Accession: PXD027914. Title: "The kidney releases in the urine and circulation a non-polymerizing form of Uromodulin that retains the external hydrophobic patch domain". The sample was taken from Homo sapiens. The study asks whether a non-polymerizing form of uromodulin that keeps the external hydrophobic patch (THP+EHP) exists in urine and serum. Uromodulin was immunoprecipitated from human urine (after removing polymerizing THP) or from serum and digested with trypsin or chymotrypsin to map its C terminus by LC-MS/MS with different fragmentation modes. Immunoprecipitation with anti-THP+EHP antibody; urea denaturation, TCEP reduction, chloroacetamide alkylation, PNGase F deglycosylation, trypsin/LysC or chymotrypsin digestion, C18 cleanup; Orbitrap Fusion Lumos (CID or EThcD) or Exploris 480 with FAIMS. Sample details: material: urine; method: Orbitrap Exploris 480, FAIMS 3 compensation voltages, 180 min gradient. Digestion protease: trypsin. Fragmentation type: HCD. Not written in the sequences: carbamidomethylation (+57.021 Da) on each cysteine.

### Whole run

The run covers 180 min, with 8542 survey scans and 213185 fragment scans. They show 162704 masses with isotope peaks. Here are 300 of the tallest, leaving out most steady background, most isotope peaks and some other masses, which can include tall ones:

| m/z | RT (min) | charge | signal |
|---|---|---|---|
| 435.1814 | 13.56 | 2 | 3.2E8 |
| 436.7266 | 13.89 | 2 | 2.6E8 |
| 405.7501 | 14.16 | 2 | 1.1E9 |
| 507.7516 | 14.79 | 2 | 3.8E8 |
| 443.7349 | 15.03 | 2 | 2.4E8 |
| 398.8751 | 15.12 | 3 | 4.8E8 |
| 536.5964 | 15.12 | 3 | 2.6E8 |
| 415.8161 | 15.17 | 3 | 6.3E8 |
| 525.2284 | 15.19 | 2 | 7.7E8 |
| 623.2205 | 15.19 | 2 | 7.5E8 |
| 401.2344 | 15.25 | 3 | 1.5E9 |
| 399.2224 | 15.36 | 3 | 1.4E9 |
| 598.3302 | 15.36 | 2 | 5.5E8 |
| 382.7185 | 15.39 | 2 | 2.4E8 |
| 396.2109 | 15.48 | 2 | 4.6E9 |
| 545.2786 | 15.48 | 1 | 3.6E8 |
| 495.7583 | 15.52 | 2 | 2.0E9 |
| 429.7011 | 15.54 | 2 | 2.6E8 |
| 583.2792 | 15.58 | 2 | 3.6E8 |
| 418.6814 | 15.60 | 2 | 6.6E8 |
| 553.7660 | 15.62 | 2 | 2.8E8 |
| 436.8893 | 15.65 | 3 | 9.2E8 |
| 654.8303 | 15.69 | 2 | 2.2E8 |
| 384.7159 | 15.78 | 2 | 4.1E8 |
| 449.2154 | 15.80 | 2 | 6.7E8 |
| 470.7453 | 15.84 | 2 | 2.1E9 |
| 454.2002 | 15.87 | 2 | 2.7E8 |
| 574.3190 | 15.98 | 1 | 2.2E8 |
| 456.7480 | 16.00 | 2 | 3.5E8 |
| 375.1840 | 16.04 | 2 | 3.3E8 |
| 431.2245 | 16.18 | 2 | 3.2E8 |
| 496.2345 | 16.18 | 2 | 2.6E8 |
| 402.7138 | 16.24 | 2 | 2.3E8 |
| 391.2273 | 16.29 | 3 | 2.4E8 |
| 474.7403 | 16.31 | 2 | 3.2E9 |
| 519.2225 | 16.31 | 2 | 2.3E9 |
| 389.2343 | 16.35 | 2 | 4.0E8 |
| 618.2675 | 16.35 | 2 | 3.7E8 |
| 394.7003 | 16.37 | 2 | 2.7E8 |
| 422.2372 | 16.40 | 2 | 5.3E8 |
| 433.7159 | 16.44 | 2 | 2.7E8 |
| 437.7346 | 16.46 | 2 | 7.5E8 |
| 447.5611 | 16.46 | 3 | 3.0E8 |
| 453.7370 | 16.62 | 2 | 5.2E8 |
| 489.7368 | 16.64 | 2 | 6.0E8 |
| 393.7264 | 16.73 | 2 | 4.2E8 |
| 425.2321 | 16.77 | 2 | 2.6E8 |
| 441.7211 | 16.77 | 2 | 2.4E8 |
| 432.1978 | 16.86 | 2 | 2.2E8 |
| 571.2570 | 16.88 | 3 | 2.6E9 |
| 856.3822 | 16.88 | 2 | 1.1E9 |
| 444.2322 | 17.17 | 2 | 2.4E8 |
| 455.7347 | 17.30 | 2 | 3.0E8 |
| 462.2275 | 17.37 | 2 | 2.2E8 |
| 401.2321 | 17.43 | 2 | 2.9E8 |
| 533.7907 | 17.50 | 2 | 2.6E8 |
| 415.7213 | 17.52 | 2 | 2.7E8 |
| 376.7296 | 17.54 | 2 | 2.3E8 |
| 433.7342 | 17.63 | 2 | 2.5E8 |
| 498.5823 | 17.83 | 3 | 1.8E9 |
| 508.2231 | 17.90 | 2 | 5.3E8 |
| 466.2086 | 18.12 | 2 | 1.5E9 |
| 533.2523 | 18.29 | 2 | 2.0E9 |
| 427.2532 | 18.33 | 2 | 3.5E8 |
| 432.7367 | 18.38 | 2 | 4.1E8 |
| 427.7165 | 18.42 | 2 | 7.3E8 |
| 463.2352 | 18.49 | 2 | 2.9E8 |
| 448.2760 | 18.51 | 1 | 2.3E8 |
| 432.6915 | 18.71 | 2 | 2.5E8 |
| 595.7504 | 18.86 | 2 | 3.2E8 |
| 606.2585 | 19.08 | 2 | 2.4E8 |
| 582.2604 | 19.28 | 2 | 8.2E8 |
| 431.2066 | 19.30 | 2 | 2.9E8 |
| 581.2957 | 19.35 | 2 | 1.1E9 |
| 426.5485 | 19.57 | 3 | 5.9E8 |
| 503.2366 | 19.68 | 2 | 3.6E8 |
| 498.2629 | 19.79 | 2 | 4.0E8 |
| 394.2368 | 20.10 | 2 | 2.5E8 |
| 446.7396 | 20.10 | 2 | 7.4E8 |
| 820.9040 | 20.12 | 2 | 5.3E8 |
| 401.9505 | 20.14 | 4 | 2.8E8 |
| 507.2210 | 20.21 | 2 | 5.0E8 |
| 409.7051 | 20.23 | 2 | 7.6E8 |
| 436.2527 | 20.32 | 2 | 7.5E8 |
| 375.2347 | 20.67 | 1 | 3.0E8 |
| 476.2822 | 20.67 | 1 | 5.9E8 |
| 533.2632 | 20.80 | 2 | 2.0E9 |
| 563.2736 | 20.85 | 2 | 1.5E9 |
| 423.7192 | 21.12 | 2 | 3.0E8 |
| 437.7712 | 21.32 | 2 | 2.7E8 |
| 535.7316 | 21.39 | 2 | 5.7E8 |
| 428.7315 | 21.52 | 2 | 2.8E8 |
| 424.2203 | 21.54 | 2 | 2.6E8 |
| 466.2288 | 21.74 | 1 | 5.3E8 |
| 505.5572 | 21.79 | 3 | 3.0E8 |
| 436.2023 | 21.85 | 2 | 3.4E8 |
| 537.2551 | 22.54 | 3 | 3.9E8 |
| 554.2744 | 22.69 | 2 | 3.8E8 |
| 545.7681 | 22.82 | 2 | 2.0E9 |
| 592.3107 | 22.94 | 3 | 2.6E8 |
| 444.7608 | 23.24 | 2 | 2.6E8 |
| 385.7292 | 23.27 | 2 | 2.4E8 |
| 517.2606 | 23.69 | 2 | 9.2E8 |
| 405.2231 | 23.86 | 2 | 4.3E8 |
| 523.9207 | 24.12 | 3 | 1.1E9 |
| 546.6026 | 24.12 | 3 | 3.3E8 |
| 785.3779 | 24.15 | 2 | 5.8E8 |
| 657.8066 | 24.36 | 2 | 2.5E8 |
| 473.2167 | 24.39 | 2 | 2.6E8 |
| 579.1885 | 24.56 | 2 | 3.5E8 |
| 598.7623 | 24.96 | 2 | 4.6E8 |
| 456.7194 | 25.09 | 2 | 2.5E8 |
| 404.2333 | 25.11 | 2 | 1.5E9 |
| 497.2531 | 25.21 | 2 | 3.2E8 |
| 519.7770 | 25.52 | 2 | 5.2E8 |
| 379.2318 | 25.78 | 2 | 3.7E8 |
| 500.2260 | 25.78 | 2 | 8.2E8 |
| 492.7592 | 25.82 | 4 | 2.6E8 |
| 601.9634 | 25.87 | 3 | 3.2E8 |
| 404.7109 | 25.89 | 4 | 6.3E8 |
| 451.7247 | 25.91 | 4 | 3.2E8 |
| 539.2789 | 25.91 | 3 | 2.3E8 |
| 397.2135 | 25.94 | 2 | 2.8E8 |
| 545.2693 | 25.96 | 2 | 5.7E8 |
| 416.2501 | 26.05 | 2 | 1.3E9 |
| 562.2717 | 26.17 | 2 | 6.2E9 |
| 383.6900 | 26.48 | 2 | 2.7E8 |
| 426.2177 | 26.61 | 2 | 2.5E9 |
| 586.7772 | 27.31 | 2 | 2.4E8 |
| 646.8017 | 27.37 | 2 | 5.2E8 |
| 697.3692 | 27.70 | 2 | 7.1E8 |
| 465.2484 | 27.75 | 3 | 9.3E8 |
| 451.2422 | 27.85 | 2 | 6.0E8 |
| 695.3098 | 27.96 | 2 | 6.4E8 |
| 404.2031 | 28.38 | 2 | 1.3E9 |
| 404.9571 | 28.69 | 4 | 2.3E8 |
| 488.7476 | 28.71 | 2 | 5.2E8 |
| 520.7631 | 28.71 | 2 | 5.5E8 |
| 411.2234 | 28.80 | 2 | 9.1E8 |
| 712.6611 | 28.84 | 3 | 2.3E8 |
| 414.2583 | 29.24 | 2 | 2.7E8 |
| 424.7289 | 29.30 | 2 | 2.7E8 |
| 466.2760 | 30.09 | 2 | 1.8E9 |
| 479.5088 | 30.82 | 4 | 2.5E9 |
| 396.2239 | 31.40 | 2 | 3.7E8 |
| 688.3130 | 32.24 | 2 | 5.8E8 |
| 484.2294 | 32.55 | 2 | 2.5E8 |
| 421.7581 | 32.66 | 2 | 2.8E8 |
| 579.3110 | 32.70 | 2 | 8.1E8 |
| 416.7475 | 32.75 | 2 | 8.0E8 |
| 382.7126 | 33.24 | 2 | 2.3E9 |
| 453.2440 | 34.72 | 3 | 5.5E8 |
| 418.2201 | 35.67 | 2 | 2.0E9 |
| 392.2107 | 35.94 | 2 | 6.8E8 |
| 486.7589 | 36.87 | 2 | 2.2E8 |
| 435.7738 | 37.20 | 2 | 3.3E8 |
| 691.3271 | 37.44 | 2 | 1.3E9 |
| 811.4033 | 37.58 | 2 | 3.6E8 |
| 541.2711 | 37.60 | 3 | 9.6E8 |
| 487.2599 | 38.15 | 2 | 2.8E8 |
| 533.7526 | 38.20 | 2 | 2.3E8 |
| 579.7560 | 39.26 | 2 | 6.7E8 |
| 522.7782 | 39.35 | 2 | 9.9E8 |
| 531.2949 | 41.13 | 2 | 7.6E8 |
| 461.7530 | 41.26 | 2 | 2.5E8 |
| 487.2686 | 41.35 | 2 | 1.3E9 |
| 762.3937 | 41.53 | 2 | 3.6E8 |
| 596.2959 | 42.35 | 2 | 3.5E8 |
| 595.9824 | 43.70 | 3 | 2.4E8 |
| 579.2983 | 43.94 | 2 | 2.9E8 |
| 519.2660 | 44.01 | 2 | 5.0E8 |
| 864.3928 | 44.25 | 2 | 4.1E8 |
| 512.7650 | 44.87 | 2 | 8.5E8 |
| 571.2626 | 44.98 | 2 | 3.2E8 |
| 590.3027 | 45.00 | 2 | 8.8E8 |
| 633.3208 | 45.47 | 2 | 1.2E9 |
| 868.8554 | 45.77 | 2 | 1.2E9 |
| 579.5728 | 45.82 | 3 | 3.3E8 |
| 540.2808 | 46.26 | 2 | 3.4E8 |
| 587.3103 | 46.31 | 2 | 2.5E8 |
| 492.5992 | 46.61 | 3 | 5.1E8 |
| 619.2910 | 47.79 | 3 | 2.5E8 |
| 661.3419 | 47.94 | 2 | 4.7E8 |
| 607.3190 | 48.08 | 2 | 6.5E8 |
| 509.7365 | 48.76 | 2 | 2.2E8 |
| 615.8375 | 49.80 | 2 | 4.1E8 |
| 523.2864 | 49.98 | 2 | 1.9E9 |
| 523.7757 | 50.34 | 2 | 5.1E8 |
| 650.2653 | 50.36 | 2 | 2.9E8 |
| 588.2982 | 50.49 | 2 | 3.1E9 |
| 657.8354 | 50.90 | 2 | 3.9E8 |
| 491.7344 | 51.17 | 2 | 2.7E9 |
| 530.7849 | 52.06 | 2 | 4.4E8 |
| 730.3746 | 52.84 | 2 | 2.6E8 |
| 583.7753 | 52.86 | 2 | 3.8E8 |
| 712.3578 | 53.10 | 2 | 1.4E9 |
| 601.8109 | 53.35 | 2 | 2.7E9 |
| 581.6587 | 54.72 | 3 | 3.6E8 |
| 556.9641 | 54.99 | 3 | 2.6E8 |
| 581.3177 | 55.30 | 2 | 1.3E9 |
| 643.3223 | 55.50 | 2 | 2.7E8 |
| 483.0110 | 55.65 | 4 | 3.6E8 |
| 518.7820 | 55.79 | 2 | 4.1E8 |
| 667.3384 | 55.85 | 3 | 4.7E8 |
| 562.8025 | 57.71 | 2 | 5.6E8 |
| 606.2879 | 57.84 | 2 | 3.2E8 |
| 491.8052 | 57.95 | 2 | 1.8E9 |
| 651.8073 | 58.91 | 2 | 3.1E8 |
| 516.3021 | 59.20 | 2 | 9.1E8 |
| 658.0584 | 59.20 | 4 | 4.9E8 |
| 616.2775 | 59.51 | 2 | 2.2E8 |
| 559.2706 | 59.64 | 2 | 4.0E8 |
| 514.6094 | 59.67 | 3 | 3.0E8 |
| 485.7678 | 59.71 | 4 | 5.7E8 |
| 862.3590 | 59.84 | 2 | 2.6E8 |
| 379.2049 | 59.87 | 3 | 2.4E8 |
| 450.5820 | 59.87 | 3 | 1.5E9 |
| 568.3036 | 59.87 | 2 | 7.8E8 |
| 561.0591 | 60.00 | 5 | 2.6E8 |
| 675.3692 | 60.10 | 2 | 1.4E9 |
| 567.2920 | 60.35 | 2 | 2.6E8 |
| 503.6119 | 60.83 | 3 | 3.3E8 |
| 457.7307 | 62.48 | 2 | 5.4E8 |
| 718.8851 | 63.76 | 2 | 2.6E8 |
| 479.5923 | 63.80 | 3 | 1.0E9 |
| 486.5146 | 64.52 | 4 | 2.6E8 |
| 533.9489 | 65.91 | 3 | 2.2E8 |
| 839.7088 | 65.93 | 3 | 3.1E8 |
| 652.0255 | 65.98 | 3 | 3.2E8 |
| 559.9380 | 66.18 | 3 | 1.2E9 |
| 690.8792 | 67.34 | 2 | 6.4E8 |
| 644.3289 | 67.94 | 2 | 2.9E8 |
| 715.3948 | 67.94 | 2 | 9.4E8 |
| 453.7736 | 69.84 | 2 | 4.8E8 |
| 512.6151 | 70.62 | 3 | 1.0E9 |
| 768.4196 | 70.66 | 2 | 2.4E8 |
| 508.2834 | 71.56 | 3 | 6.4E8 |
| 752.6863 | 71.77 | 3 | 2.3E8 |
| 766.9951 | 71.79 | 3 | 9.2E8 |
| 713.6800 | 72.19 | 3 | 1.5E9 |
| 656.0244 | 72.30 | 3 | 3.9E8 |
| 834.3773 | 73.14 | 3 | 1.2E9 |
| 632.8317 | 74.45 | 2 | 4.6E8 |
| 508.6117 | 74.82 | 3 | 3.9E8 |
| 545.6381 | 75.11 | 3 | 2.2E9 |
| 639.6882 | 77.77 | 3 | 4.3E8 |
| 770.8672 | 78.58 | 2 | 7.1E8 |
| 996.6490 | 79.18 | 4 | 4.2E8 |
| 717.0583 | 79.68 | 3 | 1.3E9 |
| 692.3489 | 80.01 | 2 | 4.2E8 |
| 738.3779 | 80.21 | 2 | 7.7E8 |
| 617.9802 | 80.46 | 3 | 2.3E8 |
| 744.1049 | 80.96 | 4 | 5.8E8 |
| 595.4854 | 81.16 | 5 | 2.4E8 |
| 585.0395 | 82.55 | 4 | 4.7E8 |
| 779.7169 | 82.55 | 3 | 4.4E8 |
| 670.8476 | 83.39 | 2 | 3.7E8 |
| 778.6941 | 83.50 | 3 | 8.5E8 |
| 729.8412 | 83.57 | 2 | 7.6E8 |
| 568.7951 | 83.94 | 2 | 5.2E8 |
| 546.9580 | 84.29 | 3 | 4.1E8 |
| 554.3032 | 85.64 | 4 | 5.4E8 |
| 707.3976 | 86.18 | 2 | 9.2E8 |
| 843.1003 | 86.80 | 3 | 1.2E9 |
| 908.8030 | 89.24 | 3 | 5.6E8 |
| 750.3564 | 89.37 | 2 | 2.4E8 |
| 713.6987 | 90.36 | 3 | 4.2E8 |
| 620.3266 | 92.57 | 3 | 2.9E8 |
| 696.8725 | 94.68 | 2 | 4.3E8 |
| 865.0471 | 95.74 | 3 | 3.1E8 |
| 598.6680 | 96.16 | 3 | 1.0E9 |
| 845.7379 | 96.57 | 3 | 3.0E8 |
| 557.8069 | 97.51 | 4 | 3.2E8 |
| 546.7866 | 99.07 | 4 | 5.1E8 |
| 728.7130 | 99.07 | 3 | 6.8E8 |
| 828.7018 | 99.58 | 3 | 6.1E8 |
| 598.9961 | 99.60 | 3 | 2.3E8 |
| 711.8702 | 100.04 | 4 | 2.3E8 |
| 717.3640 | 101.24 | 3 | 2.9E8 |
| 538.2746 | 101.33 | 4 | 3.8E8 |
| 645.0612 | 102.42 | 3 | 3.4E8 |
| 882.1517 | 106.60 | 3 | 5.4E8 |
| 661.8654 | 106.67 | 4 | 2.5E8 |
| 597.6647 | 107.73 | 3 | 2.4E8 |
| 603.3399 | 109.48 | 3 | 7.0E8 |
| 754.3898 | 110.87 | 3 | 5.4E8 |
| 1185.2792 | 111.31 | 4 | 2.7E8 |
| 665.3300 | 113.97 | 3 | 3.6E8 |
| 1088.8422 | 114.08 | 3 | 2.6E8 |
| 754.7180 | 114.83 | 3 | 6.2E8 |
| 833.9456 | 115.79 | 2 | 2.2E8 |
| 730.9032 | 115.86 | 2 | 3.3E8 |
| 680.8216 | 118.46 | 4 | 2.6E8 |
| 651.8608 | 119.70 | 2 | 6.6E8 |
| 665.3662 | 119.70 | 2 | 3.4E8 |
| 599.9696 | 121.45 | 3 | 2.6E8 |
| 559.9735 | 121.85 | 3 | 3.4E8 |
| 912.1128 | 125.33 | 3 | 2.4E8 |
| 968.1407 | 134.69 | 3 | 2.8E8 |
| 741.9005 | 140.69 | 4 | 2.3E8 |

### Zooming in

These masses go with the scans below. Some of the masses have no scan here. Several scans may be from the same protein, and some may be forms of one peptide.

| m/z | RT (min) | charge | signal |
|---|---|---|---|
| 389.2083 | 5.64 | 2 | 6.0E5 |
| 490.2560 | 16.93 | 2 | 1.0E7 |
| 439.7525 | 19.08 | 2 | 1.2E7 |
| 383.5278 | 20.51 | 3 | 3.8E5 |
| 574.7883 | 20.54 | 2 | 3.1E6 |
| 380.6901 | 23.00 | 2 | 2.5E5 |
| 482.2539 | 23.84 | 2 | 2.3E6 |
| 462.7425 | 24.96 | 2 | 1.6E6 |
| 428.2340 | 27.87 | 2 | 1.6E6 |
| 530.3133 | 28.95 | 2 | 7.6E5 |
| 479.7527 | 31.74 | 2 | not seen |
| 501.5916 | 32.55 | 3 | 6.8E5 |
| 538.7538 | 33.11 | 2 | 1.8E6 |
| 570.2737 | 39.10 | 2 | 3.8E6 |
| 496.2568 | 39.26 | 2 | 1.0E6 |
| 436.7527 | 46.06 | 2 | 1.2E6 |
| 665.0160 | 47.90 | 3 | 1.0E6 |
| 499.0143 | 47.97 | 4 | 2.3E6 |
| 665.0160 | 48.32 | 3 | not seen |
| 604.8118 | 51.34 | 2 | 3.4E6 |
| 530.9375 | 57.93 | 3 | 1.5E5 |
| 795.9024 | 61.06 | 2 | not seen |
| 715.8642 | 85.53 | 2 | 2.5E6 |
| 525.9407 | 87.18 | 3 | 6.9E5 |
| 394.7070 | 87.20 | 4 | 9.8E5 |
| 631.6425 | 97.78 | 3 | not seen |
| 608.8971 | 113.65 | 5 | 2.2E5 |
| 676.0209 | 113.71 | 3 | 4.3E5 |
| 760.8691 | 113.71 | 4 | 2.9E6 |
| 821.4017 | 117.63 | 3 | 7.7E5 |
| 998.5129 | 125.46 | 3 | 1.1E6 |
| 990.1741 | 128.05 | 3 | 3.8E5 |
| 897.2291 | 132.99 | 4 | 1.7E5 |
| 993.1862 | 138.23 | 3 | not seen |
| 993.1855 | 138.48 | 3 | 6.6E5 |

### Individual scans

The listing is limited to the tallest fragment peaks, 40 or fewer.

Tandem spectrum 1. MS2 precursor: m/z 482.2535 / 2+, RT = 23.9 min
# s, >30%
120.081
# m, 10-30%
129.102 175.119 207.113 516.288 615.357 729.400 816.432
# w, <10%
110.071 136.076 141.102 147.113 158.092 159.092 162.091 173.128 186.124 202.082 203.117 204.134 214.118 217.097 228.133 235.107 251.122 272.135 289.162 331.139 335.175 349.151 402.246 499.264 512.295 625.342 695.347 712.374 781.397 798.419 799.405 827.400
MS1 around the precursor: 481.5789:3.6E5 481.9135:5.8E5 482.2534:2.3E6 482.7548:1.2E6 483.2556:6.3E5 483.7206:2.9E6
Candidate peptides:
1) FSNVNINR - very high
Interpreted peaks: Imm-F = 120.081, y_1-NH3 = 158.092, y_1 = 175.119, internal NV-CO = 186.124, internal SN = 202.082, a_2 = 207.113, internal NV = 214.118, b_2-H2O = 217.097, internal NI = 228.133, b_2 = 235.107, y_2-NH3 = 272.135, y_2 = 289.162, b_3-H2O = 331.139, b_3 = 349.151, y_3 = 402.246, y_4-NH3 = 499.264, y_4 = 516.288, y_5 = 615.357, y_6-NH3 = 712.374, y_6 = 729.400, y_7-H2O = 798.419, y_7-NH3 = 799.405, y_7 = 816.432

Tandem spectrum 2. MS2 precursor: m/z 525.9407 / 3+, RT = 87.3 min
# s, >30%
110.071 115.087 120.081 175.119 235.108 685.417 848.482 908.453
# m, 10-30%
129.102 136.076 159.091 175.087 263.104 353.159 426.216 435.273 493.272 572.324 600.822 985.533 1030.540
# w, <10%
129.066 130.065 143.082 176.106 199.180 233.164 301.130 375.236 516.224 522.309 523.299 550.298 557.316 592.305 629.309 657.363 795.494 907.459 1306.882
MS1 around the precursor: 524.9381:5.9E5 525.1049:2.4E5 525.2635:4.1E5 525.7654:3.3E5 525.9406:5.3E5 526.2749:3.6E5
Candidate peptides:
1) DFLTNHYLHFLR - very high
Interpreted peaks: Imm-H = 110.071, Imm-F = 120.081, Imm-Y = 136.076, y_1 = 175.119, a_2 = 235.108, b_2 = 263.104, internal HY = 301.130, internal TNH = 353.159, y_3 = 435.273, y_7^2 = 493.272, internal TNHY = 516.224, y_8^2 = 550.298, y_4 = 572.324, y_9-NH3^2 = 592.305, y_9^2 = 600.822, y_10^2 = 657.363, y_5 = 685.417, y_6 = 848.482, y_7 = 985.533

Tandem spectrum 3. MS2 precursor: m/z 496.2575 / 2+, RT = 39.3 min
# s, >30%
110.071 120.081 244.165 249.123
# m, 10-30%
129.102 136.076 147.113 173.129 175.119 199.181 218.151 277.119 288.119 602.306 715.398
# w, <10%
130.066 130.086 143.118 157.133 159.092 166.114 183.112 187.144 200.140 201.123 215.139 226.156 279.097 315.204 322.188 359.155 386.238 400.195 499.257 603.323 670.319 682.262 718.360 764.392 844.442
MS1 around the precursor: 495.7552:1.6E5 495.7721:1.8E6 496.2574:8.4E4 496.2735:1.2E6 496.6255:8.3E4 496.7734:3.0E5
Candidate peptides:
1) FEISEAAPK - very high
Interpreted peaks: Imm-F = 120.081, y_1-H2O = 129.102, y_1-NH3 = 130.086, y_1 = 147.113, internal IS-CO = 173.129, internal IS-H2O = 183.112, internal IS = 201.123, y_2-H2O = 226.156, y_2 = 244.165, a_2 = 249.123, b_2 = 277.119, internal SEA = 288.119, y_3 = 315.204, internal SEAA = 359.155, y_4 = 386.238, y_6 = 602.306, y_7 = 715.398, y_8 = 844.442

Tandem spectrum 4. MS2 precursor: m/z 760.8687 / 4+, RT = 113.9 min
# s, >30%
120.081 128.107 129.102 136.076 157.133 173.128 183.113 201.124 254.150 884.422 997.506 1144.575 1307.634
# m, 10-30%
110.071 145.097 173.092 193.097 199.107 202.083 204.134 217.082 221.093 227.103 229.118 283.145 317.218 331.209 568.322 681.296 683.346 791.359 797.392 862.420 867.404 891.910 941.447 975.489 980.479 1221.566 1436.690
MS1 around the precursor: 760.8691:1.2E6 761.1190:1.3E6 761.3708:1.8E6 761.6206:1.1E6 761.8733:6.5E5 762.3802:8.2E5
Candidate peptides:
1) VTAIDDKDFGLNSEVEYFISNDNHLGK - high
Interpreted peaks: Imm-H = 110.071, Imm-F = 120.081, y_1-H2O = 129.102, Imm-Y = 136.076, internal TA-CO = 145.097, internal TA = 173.092, a_2 = 173.128, b_2-H2O = 183.113, b_2 = 201.124, internal NS = 202.083, y_2 = 204.134, internal SE = 217.082, internal ID = 229.118, b_3-H2O = 254.150, y_3 = 317.218, y_5 = 568.322, y_6 = 683.346, y_7 = 797.392, y_8 = 884.422, y_9-NH3 = 980.479, y_9 = 997.506, y_10 = 1144.575, y_11 = 1307.634, y_12 = 1436.690

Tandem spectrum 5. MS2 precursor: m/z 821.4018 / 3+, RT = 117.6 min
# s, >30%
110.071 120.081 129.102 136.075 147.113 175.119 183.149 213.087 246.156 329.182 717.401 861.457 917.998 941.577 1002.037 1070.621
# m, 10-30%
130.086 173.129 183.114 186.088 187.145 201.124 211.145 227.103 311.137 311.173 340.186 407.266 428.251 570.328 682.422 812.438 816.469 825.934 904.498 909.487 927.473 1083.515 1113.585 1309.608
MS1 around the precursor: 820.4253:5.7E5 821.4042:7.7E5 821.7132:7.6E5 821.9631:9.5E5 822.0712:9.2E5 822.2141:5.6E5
Candidate peptides:
1) VTQVFATDPDEGSNGQVFYFIK - high
Interpreted peaks: Imm-F = 120.081, y_1-H2O = 129.102, y_1-NH3 = 130.086, Imm-Y = 136.075, y_1 = 147.113, a_2 = 173.129, b_2-H2O = 183.114, b_2 = 201.124, b_3-H2O = 311.173, b_3 = 329.182, y_3 = 407.266, b_4 = 428.251, y_4 = 570.328, y_5 = 717.401, y_6 = 816.469

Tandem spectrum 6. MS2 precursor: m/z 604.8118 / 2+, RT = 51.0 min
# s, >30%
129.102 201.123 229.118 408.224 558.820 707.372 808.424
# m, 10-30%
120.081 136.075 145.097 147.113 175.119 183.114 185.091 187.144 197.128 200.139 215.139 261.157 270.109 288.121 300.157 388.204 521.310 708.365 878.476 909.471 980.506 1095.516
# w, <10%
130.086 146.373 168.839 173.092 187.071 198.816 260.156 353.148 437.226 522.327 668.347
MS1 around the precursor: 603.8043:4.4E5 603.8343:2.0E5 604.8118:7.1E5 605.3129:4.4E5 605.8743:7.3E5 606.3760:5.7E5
Candidate peptides:
1) IN[Deamidated]ATTGEIFNK - very high
Interpreted peaks: Imm-F = 120.081, y_1-H2O = 129.102, y_1-NH3 = 130.086, internal AT-CO = 145.097, y_1 = 147.113, internal AT = 173.092, internal N[Deamidated]A = 187.071, a_2 = 201.123, b_2 = 229.118, y_2 = 261.157, internal N[Deamidated]AT-H2O = 270.109, internal N[Deamidated]AT = 288.121, b_3 = 300.157, y_3 = 408.224, y_4 = 521.310, y_6 = 707.372, y_7 = 808.424, y_8 = 909.471, y_9 = 980.506, y_10 = 1095.516

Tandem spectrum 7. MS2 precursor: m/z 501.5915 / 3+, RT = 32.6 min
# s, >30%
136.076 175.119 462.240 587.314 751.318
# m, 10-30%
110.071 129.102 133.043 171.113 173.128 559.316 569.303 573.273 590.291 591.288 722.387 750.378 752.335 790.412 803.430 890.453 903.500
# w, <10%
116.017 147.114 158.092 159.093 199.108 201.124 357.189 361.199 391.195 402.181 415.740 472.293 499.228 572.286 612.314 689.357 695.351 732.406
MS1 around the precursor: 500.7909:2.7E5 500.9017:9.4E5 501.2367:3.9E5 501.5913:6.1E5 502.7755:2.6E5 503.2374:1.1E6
Candidate peptides:
1) TPTYHLTVQATDR - very high
Interpreted peaks: Imm-H = 110.071, Imm-Y = 136.076, y_1-NH3 = 158.092, a_2 = 171.113, internal TV-CO = 173.128, y_1 = 175.119, b_2 = 199.108, internal TV = 201.124, b_6^2 = 357.189, y_3 = 391.195, internal TYH = 402.181, y_4 = 462.240, internal PTYH = 499.228, y_5-H2O = 572.286, y_5-NH3 = 573.273, y_5 = 590.291, internal PTYHL = 612.314, y_6 = 689.357, b_6-H2O = 695.351, y_7 = 790.412, y_8 = 903.500
Apparently also in the isolation window: RLTESYCETWR [z=3] - y_2 = 361.199, b_5 = 587.314, y_4 = 591.288, b_6 = 750.378, y_5 = 751.318

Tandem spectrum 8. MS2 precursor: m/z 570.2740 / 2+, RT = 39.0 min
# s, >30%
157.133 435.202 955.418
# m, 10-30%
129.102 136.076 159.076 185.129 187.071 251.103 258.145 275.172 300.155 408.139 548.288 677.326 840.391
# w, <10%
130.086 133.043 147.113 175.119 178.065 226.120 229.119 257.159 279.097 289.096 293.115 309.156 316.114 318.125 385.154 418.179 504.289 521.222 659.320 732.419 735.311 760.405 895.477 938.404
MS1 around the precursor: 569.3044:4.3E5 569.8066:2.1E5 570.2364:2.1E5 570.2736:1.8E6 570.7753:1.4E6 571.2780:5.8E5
Candidate peptides:
1) ALDYELCQK - very high
Interpreted peaks: y_1-H2O = 129.102, y_1-NH3 = 130.086, Imm-C(cam) = 133.043, Imm-Y = 136.076, y_1 = 147.113, a_2 = 157.133, b_2 = 185.129, internal LD = 229.119, internal DY-CO = 251.103, y_2-H2O = 257.159, y_2-NH3 = 258.145, y_2 = 275.172, internal DY = 279.097, internal CQ = 289.096, internal YE = 293.115, b_3 = 300.155, internal DYE = 408.139, y_3-NH3 = 418.179, y_3 = 435.202, internal LDYE = 521.222, y_4 = 548.288, y_5-H2O = 659.320, y_5 = 677.326, y_6 = 840.391, y_7 = 955.418

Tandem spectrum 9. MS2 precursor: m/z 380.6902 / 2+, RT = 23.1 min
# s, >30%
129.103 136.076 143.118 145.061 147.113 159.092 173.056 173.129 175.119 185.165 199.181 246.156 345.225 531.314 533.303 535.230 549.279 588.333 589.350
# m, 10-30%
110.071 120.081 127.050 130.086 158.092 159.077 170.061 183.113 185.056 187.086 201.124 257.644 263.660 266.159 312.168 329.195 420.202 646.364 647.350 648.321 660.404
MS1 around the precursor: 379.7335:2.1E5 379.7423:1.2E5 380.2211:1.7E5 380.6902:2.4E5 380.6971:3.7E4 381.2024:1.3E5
Candidate peptides:
1) DGGWVAR - very high
Interpreted peaks: a_2 = 145.061, y_1-NH3 = 158.092, Imm-W = 159.092, b_2 = 173.056, y_1 = 175.119, y_2 = 246.156, y_4-NH3^2 = 257.644, y_4^2 = 266.159, y_3 = 345.225, y_5 = 588.333

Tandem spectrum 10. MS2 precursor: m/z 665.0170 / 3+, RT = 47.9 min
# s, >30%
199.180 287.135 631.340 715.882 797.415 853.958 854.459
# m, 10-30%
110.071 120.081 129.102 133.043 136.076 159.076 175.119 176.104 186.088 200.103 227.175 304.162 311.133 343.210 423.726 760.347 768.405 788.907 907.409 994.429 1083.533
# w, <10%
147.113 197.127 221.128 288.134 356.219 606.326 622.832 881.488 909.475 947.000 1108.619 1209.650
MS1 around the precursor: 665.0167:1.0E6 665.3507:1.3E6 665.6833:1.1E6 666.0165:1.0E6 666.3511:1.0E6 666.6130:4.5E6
Candidate peptides:
1) TGQIYVSGILDREKEER - very high
Interpreted peaks: Imm-Y = 136.076, b_2 = 159.076, y_1 = 175.119, internal GQ = 186.088, internal IL-CO = 199.180, internal IL = 227.175, b_3 = 287.135, y_2 = 304.162, y_6^2 = 423.726, y_10^2 = 622.832, y_12^2 = 715.882, y_13-NH3^2 = 788.907, y_13^2 = 797.415, y_14^2 = 853.958, y_14^2 M+1 = 854.459, y_15-NH3^2 = 909.475

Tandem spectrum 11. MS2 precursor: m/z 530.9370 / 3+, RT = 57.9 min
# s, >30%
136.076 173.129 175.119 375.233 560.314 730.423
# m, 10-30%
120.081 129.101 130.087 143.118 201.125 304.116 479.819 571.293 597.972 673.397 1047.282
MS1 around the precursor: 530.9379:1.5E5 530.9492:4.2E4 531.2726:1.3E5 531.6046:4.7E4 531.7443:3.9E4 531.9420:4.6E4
Candidate peptides:
1) VTTSDEDIGINAISR - high
Interpreted peaks: a_2 = 173.129, y_1 = 175.119, b_2 = 201.125, internal TSD = 304.116, y_3 = 375.233, y_5 = 560.314, y_6 = 673.397, y_7 = 730.423

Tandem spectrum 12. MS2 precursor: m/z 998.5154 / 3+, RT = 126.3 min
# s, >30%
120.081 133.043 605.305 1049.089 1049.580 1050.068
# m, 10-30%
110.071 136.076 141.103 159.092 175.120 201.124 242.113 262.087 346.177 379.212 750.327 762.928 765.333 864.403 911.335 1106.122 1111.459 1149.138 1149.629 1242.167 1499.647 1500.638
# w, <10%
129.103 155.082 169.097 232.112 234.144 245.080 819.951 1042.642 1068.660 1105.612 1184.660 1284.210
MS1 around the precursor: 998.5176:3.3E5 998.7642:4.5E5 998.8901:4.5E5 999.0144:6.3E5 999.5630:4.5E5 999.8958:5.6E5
Candidate peptides:
1) YSIM[Oxidation]DASLPFTINPSTGDIVISRPLNR - high
Interpreted peaks: Imm-F = 120.081, Imm-Y = 136.076, y_1 = 175.120, b_3-H2O = 346.177, y_14^2 = 762.928, y_15^2 = 819.951, y_19^2 = 1049.089, y_20^2 = 1105.612, y_20^2 M+1 = 1106.122, y_21^2 = 1149.138, y_22^2 = 1184.660, y_23^2 = 1242.167

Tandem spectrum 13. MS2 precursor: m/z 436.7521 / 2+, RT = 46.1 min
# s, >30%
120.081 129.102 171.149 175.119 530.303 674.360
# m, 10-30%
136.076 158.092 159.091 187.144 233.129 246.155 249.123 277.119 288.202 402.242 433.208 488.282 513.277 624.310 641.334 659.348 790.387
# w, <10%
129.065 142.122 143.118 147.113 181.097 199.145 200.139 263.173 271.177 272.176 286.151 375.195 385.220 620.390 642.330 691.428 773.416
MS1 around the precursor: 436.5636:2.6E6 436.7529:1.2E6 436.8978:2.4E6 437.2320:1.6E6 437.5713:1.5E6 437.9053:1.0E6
Candidate peptides:
1) VVWIEAR - very high
Interpreted peaks: y_1-NH3 = 158.092, Imm-W = 159.091, a_2 = 171.149, y_1 = 175.119, b_2 = 199.145, y_2 = 246.155, y_3 = 375.195, b_3 = 385.220, y_4 = 488.282, y_5 = 674.360, y_6 = 773.416

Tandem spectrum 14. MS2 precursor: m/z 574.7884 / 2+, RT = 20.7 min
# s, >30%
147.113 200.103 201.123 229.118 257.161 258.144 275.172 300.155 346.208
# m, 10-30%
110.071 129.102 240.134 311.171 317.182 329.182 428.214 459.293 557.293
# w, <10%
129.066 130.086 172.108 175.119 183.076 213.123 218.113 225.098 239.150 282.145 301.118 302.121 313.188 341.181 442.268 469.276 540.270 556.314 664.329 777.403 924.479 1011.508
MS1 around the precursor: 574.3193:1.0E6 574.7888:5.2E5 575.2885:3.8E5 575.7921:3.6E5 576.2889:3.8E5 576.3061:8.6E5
Candidate peptides:
1) HSFIVTSSDR - high
Interpreted peaks: Imm-H = 110.071, y_1 = 175.119, b_2 = 225.098, y_6 = 664.329, y_7 = 777.403, y_8 = 924.479, y_9 = 1011.508

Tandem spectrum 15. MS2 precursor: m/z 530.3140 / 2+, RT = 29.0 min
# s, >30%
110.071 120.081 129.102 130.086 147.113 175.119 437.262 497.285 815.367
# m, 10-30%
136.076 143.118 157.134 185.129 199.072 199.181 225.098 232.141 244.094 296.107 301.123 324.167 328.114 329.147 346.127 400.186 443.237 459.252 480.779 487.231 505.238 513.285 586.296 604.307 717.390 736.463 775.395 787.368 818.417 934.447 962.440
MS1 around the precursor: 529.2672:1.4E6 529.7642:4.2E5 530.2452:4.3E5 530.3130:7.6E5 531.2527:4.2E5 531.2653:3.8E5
Candidate peptides:
1) VSHYVLTIK - very high
Interpreted peaks: Imm-H = 110.071, y_1-H2O = 129.102, y_1-NH3 = 130.086, Imm-Y = 136.076, y_1 = 147.113, b_3 = 324.167, y_7^2 = 437.262, y_8^2 = 480.779, b_4 = 487.231, internal HYVL = 513.285, b_5 = 586.296, y_6 = 736.463

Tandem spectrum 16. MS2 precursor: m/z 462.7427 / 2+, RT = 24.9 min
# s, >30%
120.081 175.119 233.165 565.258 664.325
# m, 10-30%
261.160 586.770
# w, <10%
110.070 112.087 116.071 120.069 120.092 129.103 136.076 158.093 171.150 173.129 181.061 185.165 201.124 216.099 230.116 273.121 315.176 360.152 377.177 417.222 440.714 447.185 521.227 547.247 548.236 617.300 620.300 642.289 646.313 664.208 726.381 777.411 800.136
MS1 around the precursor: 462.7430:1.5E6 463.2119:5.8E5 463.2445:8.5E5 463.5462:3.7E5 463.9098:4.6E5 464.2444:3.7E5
Against scan 14, this peptide measures about 224.09 Da lighter. Shared peaks include that scan's y_1, y_6 and y_7.
Candidate peptides:
1) FIVTSSDR - very high
Interpreted peaks: Imm-R-NH3 = 112.087, Imm-F = 120.081, y_1-NH3 = 158.093, internal VT-CO = 173.129, y_1 = 175.119, internal VT = 201.124, a_2 = 233.165, b_2 = 261.160, y_2-NH3 = 273.121, y_3-NH3 = 360.152, y_3 = 377.177, y_4-NH3 = 447.185, y_5-H2O = 547.247, y_5-NH3 = 548.236, y_5 = 565.258, y_6-H2O = 646.313, y_6 = 664.325, y_7 = 777.411

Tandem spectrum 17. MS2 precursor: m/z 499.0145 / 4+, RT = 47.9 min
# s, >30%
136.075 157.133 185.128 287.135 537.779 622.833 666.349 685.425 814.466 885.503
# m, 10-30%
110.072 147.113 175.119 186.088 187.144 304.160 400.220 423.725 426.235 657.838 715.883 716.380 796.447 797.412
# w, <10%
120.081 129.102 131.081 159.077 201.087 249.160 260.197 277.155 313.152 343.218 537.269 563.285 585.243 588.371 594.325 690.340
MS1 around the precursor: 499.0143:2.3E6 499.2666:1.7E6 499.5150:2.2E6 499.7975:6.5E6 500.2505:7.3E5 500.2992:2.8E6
Same neutral mass as scan 10, at another charge and at about the same time. Shared peaks include that scan's b_2, b_3, y_1, y_2, y_6^2, y_10^2, y_12^2 and y_13^2.
Candidate peptides:
1) TGQIYVSGILDREKEER - very high
Interpreted peaks: a_2 = 131.081, Imm-Y = 136.075, b_2 = 159.077, y_1 = 175.119, internal GQ = 186.088, internal IY-CO = 249.160, internal IY = 277.155, b_3 = 287.135, y_2 = 304.160, b_4 = 400.220, y_6^2 = 423.725, y_8^2 = 537.779, b_5 = 563.285, y_9^2 = 594.325, y_10^2 = 622.833, y_11-NH3^2 = 657.838, y_11^2 = 666.349, y_5 = 690.340, y_12^2 = 715.883, y_12^2 M+1 = 716.380, y_13^2 = 797.412
Apparently also in the isolation window: LAEPSQLLK [z=2] - y_1 = 147.113, b_2 = 185.128, y_2 = 260.197, y_5 = 588.371, y_6 = 685.425, y_7 = 814.466, y_8 = 885.503

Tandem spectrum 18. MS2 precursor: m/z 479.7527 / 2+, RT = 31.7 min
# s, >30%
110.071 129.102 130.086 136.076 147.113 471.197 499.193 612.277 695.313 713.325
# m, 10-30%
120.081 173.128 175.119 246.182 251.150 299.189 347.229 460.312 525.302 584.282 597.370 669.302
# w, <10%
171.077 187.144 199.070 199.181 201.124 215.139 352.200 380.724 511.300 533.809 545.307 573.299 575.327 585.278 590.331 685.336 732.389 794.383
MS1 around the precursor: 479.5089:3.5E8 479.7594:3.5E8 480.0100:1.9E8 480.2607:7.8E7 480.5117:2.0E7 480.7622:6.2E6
Candidate peptides:
1) [Gln->pyro-Glu]-QSYHLTVK - very high
Interpreted peaks: Imm-H = 110.071, y_1-H2O = 129.102, y_1-NH3 = 130.086, Imm-Y = 136.076, y_1 = 147.113, a_2 = 171.077, internal TV-CO = 173.128, internal LT-CO = 187.144, b_2 = 199.070, internal TV = 201.124, internal LT = 215.139, y_2 = 246.182, internal HL = 251.150, y_5^2 = 299.189, y_3 = 347.229, internal HLT = 352.200, y_6^2 = 380.724, y_4 = 460.312, a_4 = 471.197, b_4 = 499.193, a_5 = 584.282, y_5 = 597.370, b_5 = 612.277, b_6-H2O = 695.313, b_6 = 713.325, b_7-H2O = 794.383

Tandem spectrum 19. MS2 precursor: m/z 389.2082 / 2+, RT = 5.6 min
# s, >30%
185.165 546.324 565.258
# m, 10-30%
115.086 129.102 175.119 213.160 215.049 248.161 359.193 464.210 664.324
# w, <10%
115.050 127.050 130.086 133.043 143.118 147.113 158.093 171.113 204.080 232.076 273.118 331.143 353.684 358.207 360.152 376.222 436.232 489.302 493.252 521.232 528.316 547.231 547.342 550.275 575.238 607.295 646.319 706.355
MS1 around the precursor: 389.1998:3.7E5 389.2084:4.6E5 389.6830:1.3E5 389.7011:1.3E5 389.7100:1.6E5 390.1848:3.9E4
Against scan 16, this peptide measures about 147.07 Da lighter. The peaks in common include scan 16's y_1, y_5 and y_6.
Candidate peptides:
1) IVTSSDR - very high
Interpreted peaks: y_1-NH3 = 158.093, y_1 = 175.119, a_2 = 185.165, b_2 = 213.160, y_2-NH3 = 273.118, y_3-NH3 = 360.152, y_4 = 464.210, y_5 = 565.258, y_6-H2O = 646.319, y_6 = 664.324

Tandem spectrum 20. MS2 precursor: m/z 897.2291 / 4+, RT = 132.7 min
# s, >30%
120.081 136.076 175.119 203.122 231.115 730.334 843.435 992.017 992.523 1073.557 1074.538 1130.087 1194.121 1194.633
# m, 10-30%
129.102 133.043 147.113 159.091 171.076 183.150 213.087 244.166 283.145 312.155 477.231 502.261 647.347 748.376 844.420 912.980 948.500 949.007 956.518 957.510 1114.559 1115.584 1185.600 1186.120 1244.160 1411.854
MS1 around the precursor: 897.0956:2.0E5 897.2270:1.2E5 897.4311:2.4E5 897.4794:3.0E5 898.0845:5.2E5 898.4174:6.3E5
Candidate peptides:
1) IASSQLTGLGTAVQLYSAYEENN[Deamidated]RTFLLAAVKR - very low
2) IASSQLTGLGTAVQLYSAYEEN[Deamidated]NRTFLLAAVKR - very low
Interpreted peaks (best match): Imm-F = 120.081, Imm-Y = 136.076, y_1 = 175.119, a_3 = 244.166, y_15^2 = 912.980, y_16^2 = 948.500, y_16^2 M+1 = 949.007, y_17^2 = 992.017, y_17^2 M+1 = 992.523, y_18^2 = 1073.557, y_19^2 = 1130.087, y_20-NH3^2 = 1185.600, y_20^2 = 1194.121

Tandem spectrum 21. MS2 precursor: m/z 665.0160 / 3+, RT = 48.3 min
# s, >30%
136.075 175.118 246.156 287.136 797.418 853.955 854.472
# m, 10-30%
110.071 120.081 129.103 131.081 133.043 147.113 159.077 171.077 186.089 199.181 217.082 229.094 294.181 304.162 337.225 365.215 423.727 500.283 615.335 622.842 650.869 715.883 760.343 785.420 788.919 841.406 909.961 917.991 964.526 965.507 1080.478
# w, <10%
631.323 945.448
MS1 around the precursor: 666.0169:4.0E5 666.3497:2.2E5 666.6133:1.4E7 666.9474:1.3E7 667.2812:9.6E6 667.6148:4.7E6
The same neutral mass as scan 17, in a different charge state and at about the same time. Shared peaks include that scan's b_2, b_3, y_1, y_2, y_6^2, y_10^2, y_12^2 and y_13^2.
Candidate peptides:
1) TGQIYVSGILDREKEER - very high
Interpreted peaks: a_2 = 131.081, Imm-Y = 136.075, b_2 = 159.077, y_1 = 175.118, internal GQ = 186.089, b_3 = 287.136, y_2 = 304.162, y_6^2 = 423.727, y_10^2 = 622.842, y_12^2 = 715.883, y_13^2 = 797.418, y_14^2 = 853.955, b_16^2 = 909.961, y_15^2 = 917.991

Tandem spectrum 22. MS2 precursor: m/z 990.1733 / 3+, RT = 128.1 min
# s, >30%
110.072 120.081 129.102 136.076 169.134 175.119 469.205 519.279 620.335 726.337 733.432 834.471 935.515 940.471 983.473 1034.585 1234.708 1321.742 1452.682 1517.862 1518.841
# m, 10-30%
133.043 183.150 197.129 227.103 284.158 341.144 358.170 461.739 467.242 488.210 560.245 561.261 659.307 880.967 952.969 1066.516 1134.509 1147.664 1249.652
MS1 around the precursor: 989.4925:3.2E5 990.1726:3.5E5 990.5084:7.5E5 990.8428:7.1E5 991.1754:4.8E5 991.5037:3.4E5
Candidate peptides:
1) AKEQTFMFPENQPVSSLVTTITGSSLR - high
Interpreted peaks: Imm-F = 120.081, internal PV-CO = 169.134, y_1 = 175.119, internal PV = 197.129, internal PE = 227.103, internal PEN = 341.144, internal PENQ = 469.205, y_5 = 519.279, y_6 = 620.335, b_12^2 = 726.337, y_7 = 733.432, y_8 = 834.471, y_9 = 935.515, b_8 = 983.473, y_10 = 1034.585, y_11 = 1147.664, y_12 = 1234.708, y_13 = 1321.742, y_15 = 1517.862

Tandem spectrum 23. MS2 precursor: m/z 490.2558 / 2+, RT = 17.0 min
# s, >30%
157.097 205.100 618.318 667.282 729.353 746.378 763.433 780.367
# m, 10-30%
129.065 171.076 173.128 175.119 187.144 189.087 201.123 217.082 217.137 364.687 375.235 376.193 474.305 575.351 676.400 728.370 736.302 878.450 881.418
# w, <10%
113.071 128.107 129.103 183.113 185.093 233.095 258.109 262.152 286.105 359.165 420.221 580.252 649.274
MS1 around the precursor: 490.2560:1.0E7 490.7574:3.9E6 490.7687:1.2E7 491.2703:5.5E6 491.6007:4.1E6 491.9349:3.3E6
Candidate peptides:
1) TDSTTVTVR - very high
Interpreted peaks: y_1 = 175.119, a_2 = 189.087, b_2 = 217.082, b_3-H2O = 286.105, y_3 = 375.235, y_4 = 474.305, y_5 = 575.351, y_6 = 676.400, y_7 = 763.433, y_8 = 878.450

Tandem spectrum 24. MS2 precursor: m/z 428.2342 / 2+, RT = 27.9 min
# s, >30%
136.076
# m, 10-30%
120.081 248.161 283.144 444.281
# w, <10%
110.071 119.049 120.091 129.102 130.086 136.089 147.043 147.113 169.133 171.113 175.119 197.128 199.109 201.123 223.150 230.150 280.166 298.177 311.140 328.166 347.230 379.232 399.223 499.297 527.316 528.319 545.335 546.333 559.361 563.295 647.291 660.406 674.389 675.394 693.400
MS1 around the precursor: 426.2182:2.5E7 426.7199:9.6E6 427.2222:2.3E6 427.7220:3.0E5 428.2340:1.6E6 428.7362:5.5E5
Candidate peptides:
1) YFTPVTK - very high
Interpreted peaks: Imm-F = 120.081, y_1-H2O = 129.102, y_1-NH3 = 130.086, Imm-Y = 136.076, y_1 = 147.113, internal PV-CO = 169.133, internal TP-CO = 171.113, internal PV = 197.128, internal TP = 199.109, internal VT = 201.123, y_2-H2O = 230.150, y_2 = 248.161, internal TPV-H2O = 280.166, a_2 = 283.144, internal TPV = 298.177, b_2 = 311.140, y_3 = 347.230, internal TPVT = 399.223, y_4 = 444.281, y_5-H2O = 527.316, y_5 = 545.335, y_6-H2O = 674.389

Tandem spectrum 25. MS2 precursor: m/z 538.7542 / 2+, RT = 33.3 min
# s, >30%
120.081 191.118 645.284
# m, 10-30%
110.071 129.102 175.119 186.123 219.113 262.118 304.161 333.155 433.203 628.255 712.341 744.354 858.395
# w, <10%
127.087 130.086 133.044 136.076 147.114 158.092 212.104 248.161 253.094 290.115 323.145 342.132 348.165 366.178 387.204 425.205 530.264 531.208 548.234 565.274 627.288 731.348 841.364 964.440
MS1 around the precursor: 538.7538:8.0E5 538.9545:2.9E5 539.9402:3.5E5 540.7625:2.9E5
Candidate peptides:
1) AFNVPDEER - very high
Interpreted peaks: Imm-F = 120.081, y_1-NH3 = 158.092, y_1 = 175.119, a_2 = 191.118, b_2 = 219.113, internal FN = 262.118, y_2 = 304.161, y_5^2 = 323.145, b_3 = 333.155, internal PDE = 342.132, y_3 = 433.203, y_4-NH3 = 531.208, y_4 = 548.234, y_5-NH3 = 628.255, y_5 = 645.284, y_6 = 744.354, y_7-NH3 = 841.364, y_7 = 858.395

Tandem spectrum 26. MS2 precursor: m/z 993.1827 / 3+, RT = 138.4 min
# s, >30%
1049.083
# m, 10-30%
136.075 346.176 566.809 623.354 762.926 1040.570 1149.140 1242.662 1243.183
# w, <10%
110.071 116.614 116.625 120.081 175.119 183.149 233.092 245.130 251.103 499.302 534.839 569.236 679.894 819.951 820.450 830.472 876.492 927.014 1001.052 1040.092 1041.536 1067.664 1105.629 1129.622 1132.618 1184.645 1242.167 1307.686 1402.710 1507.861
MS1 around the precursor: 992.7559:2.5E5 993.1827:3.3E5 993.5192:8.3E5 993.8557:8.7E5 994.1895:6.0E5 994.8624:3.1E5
Against scan 12, the neutral mass is about 16.00 Da lighter. Recurring here: scan 12's y_1, y_14^2, y_15^2, y_19^2, y_20^2, y_21^2, y_22^2 and y_23^2.
Candidate peptides:
1) YSIMDASLPFTINPSTGDIVISRPLNR - very high
Interpreted peaks: Imm-F = 120.081, Imm-Y = 136.075, y_1 = 175.119, b_2-H2O = 233.092, internal IM = 245.130, b_2 = 251.103, b_3-H2O = 346.176, y_4 = 499.302, y_14^2 = 762.926, y_15^2 = 819.951, y_15^2 M+1 = 820.450, y_16^2 = 876.492, y_17^2 = 927.014, y_19-NH3^2 = 1040.570, y_19^2 = 1049.083, y_9 = 1067.664, y_20^2 = 1105.629, y_21^2 = 1149.140, y_22^2 = 1184.645, y_23^2 = 1242.167, y_23^2 M+1 = 1242.662, y_24^2 = 1307.686

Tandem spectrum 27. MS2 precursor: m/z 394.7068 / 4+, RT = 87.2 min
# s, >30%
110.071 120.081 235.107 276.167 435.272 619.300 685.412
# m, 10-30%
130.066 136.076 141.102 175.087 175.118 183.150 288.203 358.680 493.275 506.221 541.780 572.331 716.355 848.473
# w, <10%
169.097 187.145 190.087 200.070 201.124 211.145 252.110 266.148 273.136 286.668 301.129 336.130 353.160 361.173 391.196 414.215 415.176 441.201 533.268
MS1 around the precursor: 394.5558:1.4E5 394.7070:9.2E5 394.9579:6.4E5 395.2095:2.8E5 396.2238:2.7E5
Same neutral mass as scan 2, at another charge and at about the same time. Shared peaks include scan 2's y_1, y_3, y_4, y_5, y_6 and y_7^2.
Candidate peptides:
1) DFLTNHYLHFLR - very high
Interpreted peaks: Imm-H = 110.071, Imm-F = 120.081, Imm-Y = 136.076, y_1 = 175.118, a_2 = 235.107, internal NH = 252.110, internal HY-CO = 273.136, y_4^2 = 286.668, y_2 = 288.203, internal HY = 301.129, internal HYL = 414.215, y_3 = 435.272, y_7^2 = 493.275, y_8-NH3^2 = 541.780, y_4 = 572.331, y_5 = 685.412, y_6 = 848.473

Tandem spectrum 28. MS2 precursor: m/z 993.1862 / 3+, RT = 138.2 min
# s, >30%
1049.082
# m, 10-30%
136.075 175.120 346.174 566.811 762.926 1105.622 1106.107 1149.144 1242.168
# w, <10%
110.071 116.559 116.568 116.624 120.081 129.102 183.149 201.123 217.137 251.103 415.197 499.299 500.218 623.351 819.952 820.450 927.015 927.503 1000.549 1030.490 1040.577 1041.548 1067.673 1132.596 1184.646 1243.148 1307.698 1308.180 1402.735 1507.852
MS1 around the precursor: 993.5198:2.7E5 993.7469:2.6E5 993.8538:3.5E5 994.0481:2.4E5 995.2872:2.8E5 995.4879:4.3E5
The same precursor as scan 26 and at about the same time. Recurring here: that scan's y_15^2, y_17^2, y_19^2, y_20^2, y_21^2, y_22^2, y_23^2 and y_24^2.
Candidate peptides:
1) YSIMDASLPFTINPSTGDIVISRPLNR - very high
Interpreted peaks: Imm-F = 120.081, Imm-Y = 136.075, y_1 = 175.120, internal SI = 201.123, b_2 = 251.103, b_3-H2O = 346.174, y_4 = 499.299, y_14^2 = 762.926, y_15^2 = 819.952, y_15^2 M+1 = 820.450, y_17^2 = 927.015, y_18^2 = 1000.549, y_19-NH3^2 = 1040.577, y_19^2 = 1049.082, y_9 = 1067.673, y_20^2 = 1105.622, y_21^2 = 1149.144, y_22^2 = 1184.646, y_23^2 = 1242.168, y_24^2 = 1307.698

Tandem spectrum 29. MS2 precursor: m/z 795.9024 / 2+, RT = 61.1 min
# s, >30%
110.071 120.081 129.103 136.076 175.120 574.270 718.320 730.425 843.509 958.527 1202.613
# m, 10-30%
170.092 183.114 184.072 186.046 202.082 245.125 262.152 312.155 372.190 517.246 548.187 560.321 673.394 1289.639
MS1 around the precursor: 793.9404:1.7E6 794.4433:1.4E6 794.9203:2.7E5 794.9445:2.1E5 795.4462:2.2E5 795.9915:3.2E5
The same neutral mass as scan 11, at another charge, but 3 min later. Shared peaks include scan 11's y_1, y_5 and y_7.
Candidate peptides:
1) VTTSDEDIGINAISR - very high
Interpreted peaks: y_1 = 175.120, b_2-H2O = 183.114, y_2-NH3 = 245.125, y_2 = 262.152, y_5 = 560.321, y_7 = 730.425, y_8 = 843.509, y_9 = 958.527, y_11 = 1202.613, y_12 = 1289.639

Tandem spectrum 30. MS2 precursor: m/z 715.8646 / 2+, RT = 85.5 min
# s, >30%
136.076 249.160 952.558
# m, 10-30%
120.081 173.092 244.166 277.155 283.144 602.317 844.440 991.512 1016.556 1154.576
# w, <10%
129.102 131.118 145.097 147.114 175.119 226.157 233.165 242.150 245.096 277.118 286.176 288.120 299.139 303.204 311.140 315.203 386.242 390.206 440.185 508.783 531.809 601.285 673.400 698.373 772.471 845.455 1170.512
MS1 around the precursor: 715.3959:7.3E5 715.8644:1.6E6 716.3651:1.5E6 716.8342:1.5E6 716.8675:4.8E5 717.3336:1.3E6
Relative to scan 3, the neutral mass is about 439.21 Da heavier. Shared peaks include scan 3's y_1, y_2, y_3, y_4, y_6 and y_8.
Candidate peptides:
1) LYYFEISEAAPK - very high
Interpreted peaks: Imm-F = 120.081, y_1-H2O = 129.102, Imm-Y = 136.076, y_1 = 147.114, y_2-H2O = 226.157, y_2 = 244.166, a_2 = 249.160, internal FE = 277.118, b_2 = 277.155, internal YF-CO = 283.144, internal SEA = 288.120, internal YF = 311.140, y_3 = 315.203, y_4 = 386.242, internal FEI = 390.206, internal YFE = 440.185, y_6 = 602.317, y_7-NH3 = 698.373, y_8 = 844.440, y_9 = 991.512, y_10 = 1154.576
Apparently also in the isolation window: TALQPM[Oxidation]VSALNIR [z=2] - b_2 = 173.092, y_1 = 175.119, b_3 = 286.176, y_6 = 673.400, y_7 = 772.471, y_9 = 1016.556

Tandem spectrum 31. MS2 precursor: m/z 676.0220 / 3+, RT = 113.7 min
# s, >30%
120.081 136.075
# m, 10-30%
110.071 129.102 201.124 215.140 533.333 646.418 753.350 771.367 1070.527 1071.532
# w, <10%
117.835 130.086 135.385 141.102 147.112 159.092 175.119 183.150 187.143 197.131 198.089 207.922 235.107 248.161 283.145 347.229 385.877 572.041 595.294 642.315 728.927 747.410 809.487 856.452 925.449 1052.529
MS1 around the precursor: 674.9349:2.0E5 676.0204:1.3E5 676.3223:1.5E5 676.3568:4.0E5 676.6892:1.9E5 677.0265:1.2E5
Candidate peptides:
1) EIDREQIADFYLSVVTK - very high
Interpreted peaks: Imm-F = 120.081, y_1-H2O = 129.102, y_1-NH3 = 130.086, Imm-Y = 136.075, y_1 = 147.112, internal LS = 201.124, a_2 = 215.140, y_2 = 248.161, y_3 = 347.229, y_5 = 533.333, y_6 = 646.418, b_6-H2O = 753.350, b_6 = 771.367, y_7 = 809.487, b_9 = 1070.527, b_9 M+1 = 1071.532

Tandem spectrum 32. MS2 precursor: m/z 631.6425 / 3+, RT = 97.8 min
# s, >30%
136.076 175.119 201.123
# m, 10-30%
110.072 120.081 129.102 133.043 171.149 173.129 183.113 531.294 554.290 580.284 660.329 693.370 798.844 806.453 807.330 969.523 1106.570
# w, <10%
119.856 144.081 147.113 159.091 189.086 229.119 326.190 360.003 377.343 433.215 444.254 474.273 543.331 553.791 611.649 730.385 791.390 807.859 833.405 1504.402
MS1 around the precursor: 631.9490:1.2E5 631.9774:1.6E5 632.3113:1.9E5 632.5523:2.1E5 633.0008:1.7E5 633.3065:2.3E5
Candidate peptides:
1) DLGTDGEVHYLIFGNSR - very high
Interpreted peaks: Imm-H = 110.072, Imm-F = 120.081, Imm-Y = 136.076, y_1 = 175.119, a_2 = 201.123, b_2 = 229.119, y_4 = 433.215, y_9^2 = 553.791, y_9^2 M+1 = 554.290, y_5 = 580.284, y_6 = 693.370, y_7 = 806.453, y_8 = 969.523, y_9 = 1106.570

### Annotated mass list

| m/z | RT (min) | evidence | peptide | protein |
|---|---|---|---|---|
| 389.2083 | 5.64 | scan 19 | IVTSSDR | FAT4 |
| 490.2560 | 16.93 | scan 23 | TDSTTVTVR | FAT4 |
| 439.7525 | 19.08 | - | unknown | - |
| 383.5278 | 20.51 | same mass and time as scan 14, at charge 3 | HSFIVTSSDR | FAT4 |
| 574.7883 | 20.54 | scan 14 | HSFIVTSSDR | FAT4 |
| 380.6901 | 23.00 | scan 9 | DGGWVAR | FAT4 |
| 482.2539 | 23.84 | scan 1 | FSNVNINR | FAT4 |
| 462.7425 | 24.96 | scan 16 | FIVTSSDR | FAT4 |
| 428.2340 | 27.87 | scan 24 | YFTPVTK | FAT4 |
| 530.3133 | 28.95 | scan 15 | VSHYVLTIK | FAT4 |
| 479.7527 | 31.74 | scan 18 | [Gln->pyro-Glu]-QSYHLTVK | FAT4 |
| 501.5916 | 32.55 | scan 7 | TPTYHLTVQATDR | FAT4 |
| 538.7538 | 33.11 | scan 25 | AFNVPDEER | FAT4 |
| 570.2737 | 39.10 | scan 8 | ALDYELCQK | FAT4 |
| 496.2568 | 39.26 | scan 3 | FEISEAAPK | FAT4 |
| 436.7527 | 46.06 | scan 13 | VVWIEAR | FAT4 |
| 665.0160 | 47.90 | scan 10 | TGQIYVSGILDREKEER | FAT4 |
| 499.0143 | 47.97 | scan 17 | TGQIYVSGILDREKEER | FAT4 |
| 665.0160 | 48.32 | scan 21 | TGQIYVSGILDREKEER | FAT4 |
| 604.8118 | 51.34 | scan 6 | IN[Deamidated]ATTGEIFNK | FAT4 |
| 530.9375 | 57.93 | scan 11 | VTTSDEDIGINAISR | FAT4 |
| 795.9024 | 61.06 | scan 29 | VTTSDEDIGINAISR | FAT4 |
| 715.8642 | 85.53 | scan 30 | LYYFEISEAAPK | FAT4 |
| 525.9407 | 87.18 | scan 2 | DFLTNHYLHFLR | FAT4 |
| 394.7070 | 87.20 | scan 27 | DFLTNHYLHFLR | FAT4 |
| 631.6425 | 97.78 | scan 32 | DLGTDGEVHYLIFGNSR | FAT4 |
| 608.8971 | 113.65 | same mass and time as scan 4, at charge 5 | VTAIDDKDFGLNSEVEYFISNDNHLGK | FAT4 |
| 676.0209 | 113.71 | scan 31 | EIDREQIADFYLSVVTK | FAT4 |
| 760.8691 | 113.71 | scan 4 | VTAIDDKDFGLNSEVEYFISNDNHLGK | FAT4 |
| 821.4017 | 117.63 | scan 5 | VTQVFATDPDEGSNGQVFYFIK | FAT4 |
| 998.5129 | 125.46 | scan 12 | YSIM[Oxidation]DASLPFTINPSTGDIVISRPLNR | FAT4 |
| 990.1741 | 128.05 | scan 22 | AKEQTFMFPENQPVSSLVTTITGSSLR | FAT4 |
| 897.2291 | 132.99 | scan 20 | IASSQLTGLGTAVQLYSAYEENN[Deamidated]RTFLLAAVKR (only a guess) | FAT4, if the peptide is right |
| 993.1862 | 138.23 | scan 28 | YSIMDASLPFTINPSTGDIVISRPLNR | FAT4 |
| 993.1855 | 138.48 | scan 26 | YSIMDASLPFTINPSTGDIVISRPLNR | FAT4 |

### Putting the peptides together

- Scans 1, 2, 3, 4, 5, 6, 7, 8, 9, 10, 11, 12, 13, 14, 15, 16, 17, 18, 19, 21, 22, 23, 24, 25, 26, 27, 28, 29, 30, 31 and 32: 25 peptides of Protocadherin Fat 4 (FAT4, Q6V0I7). These scans cover residues 2222-2234, 2549-2557, 2569-2595, 2636-2642, 2736-2744, 2794-2835, 2891-2912, 2920-2930, 2941-2958, 2988-2994, 3005-3031, 3151-3159, 3168-3174, 3262-3278, 3302-3313, 3326-3342, 3352-3368, 3571-3587 and 3724-3735 of its 4981 residues. Scan 20 may belong here too.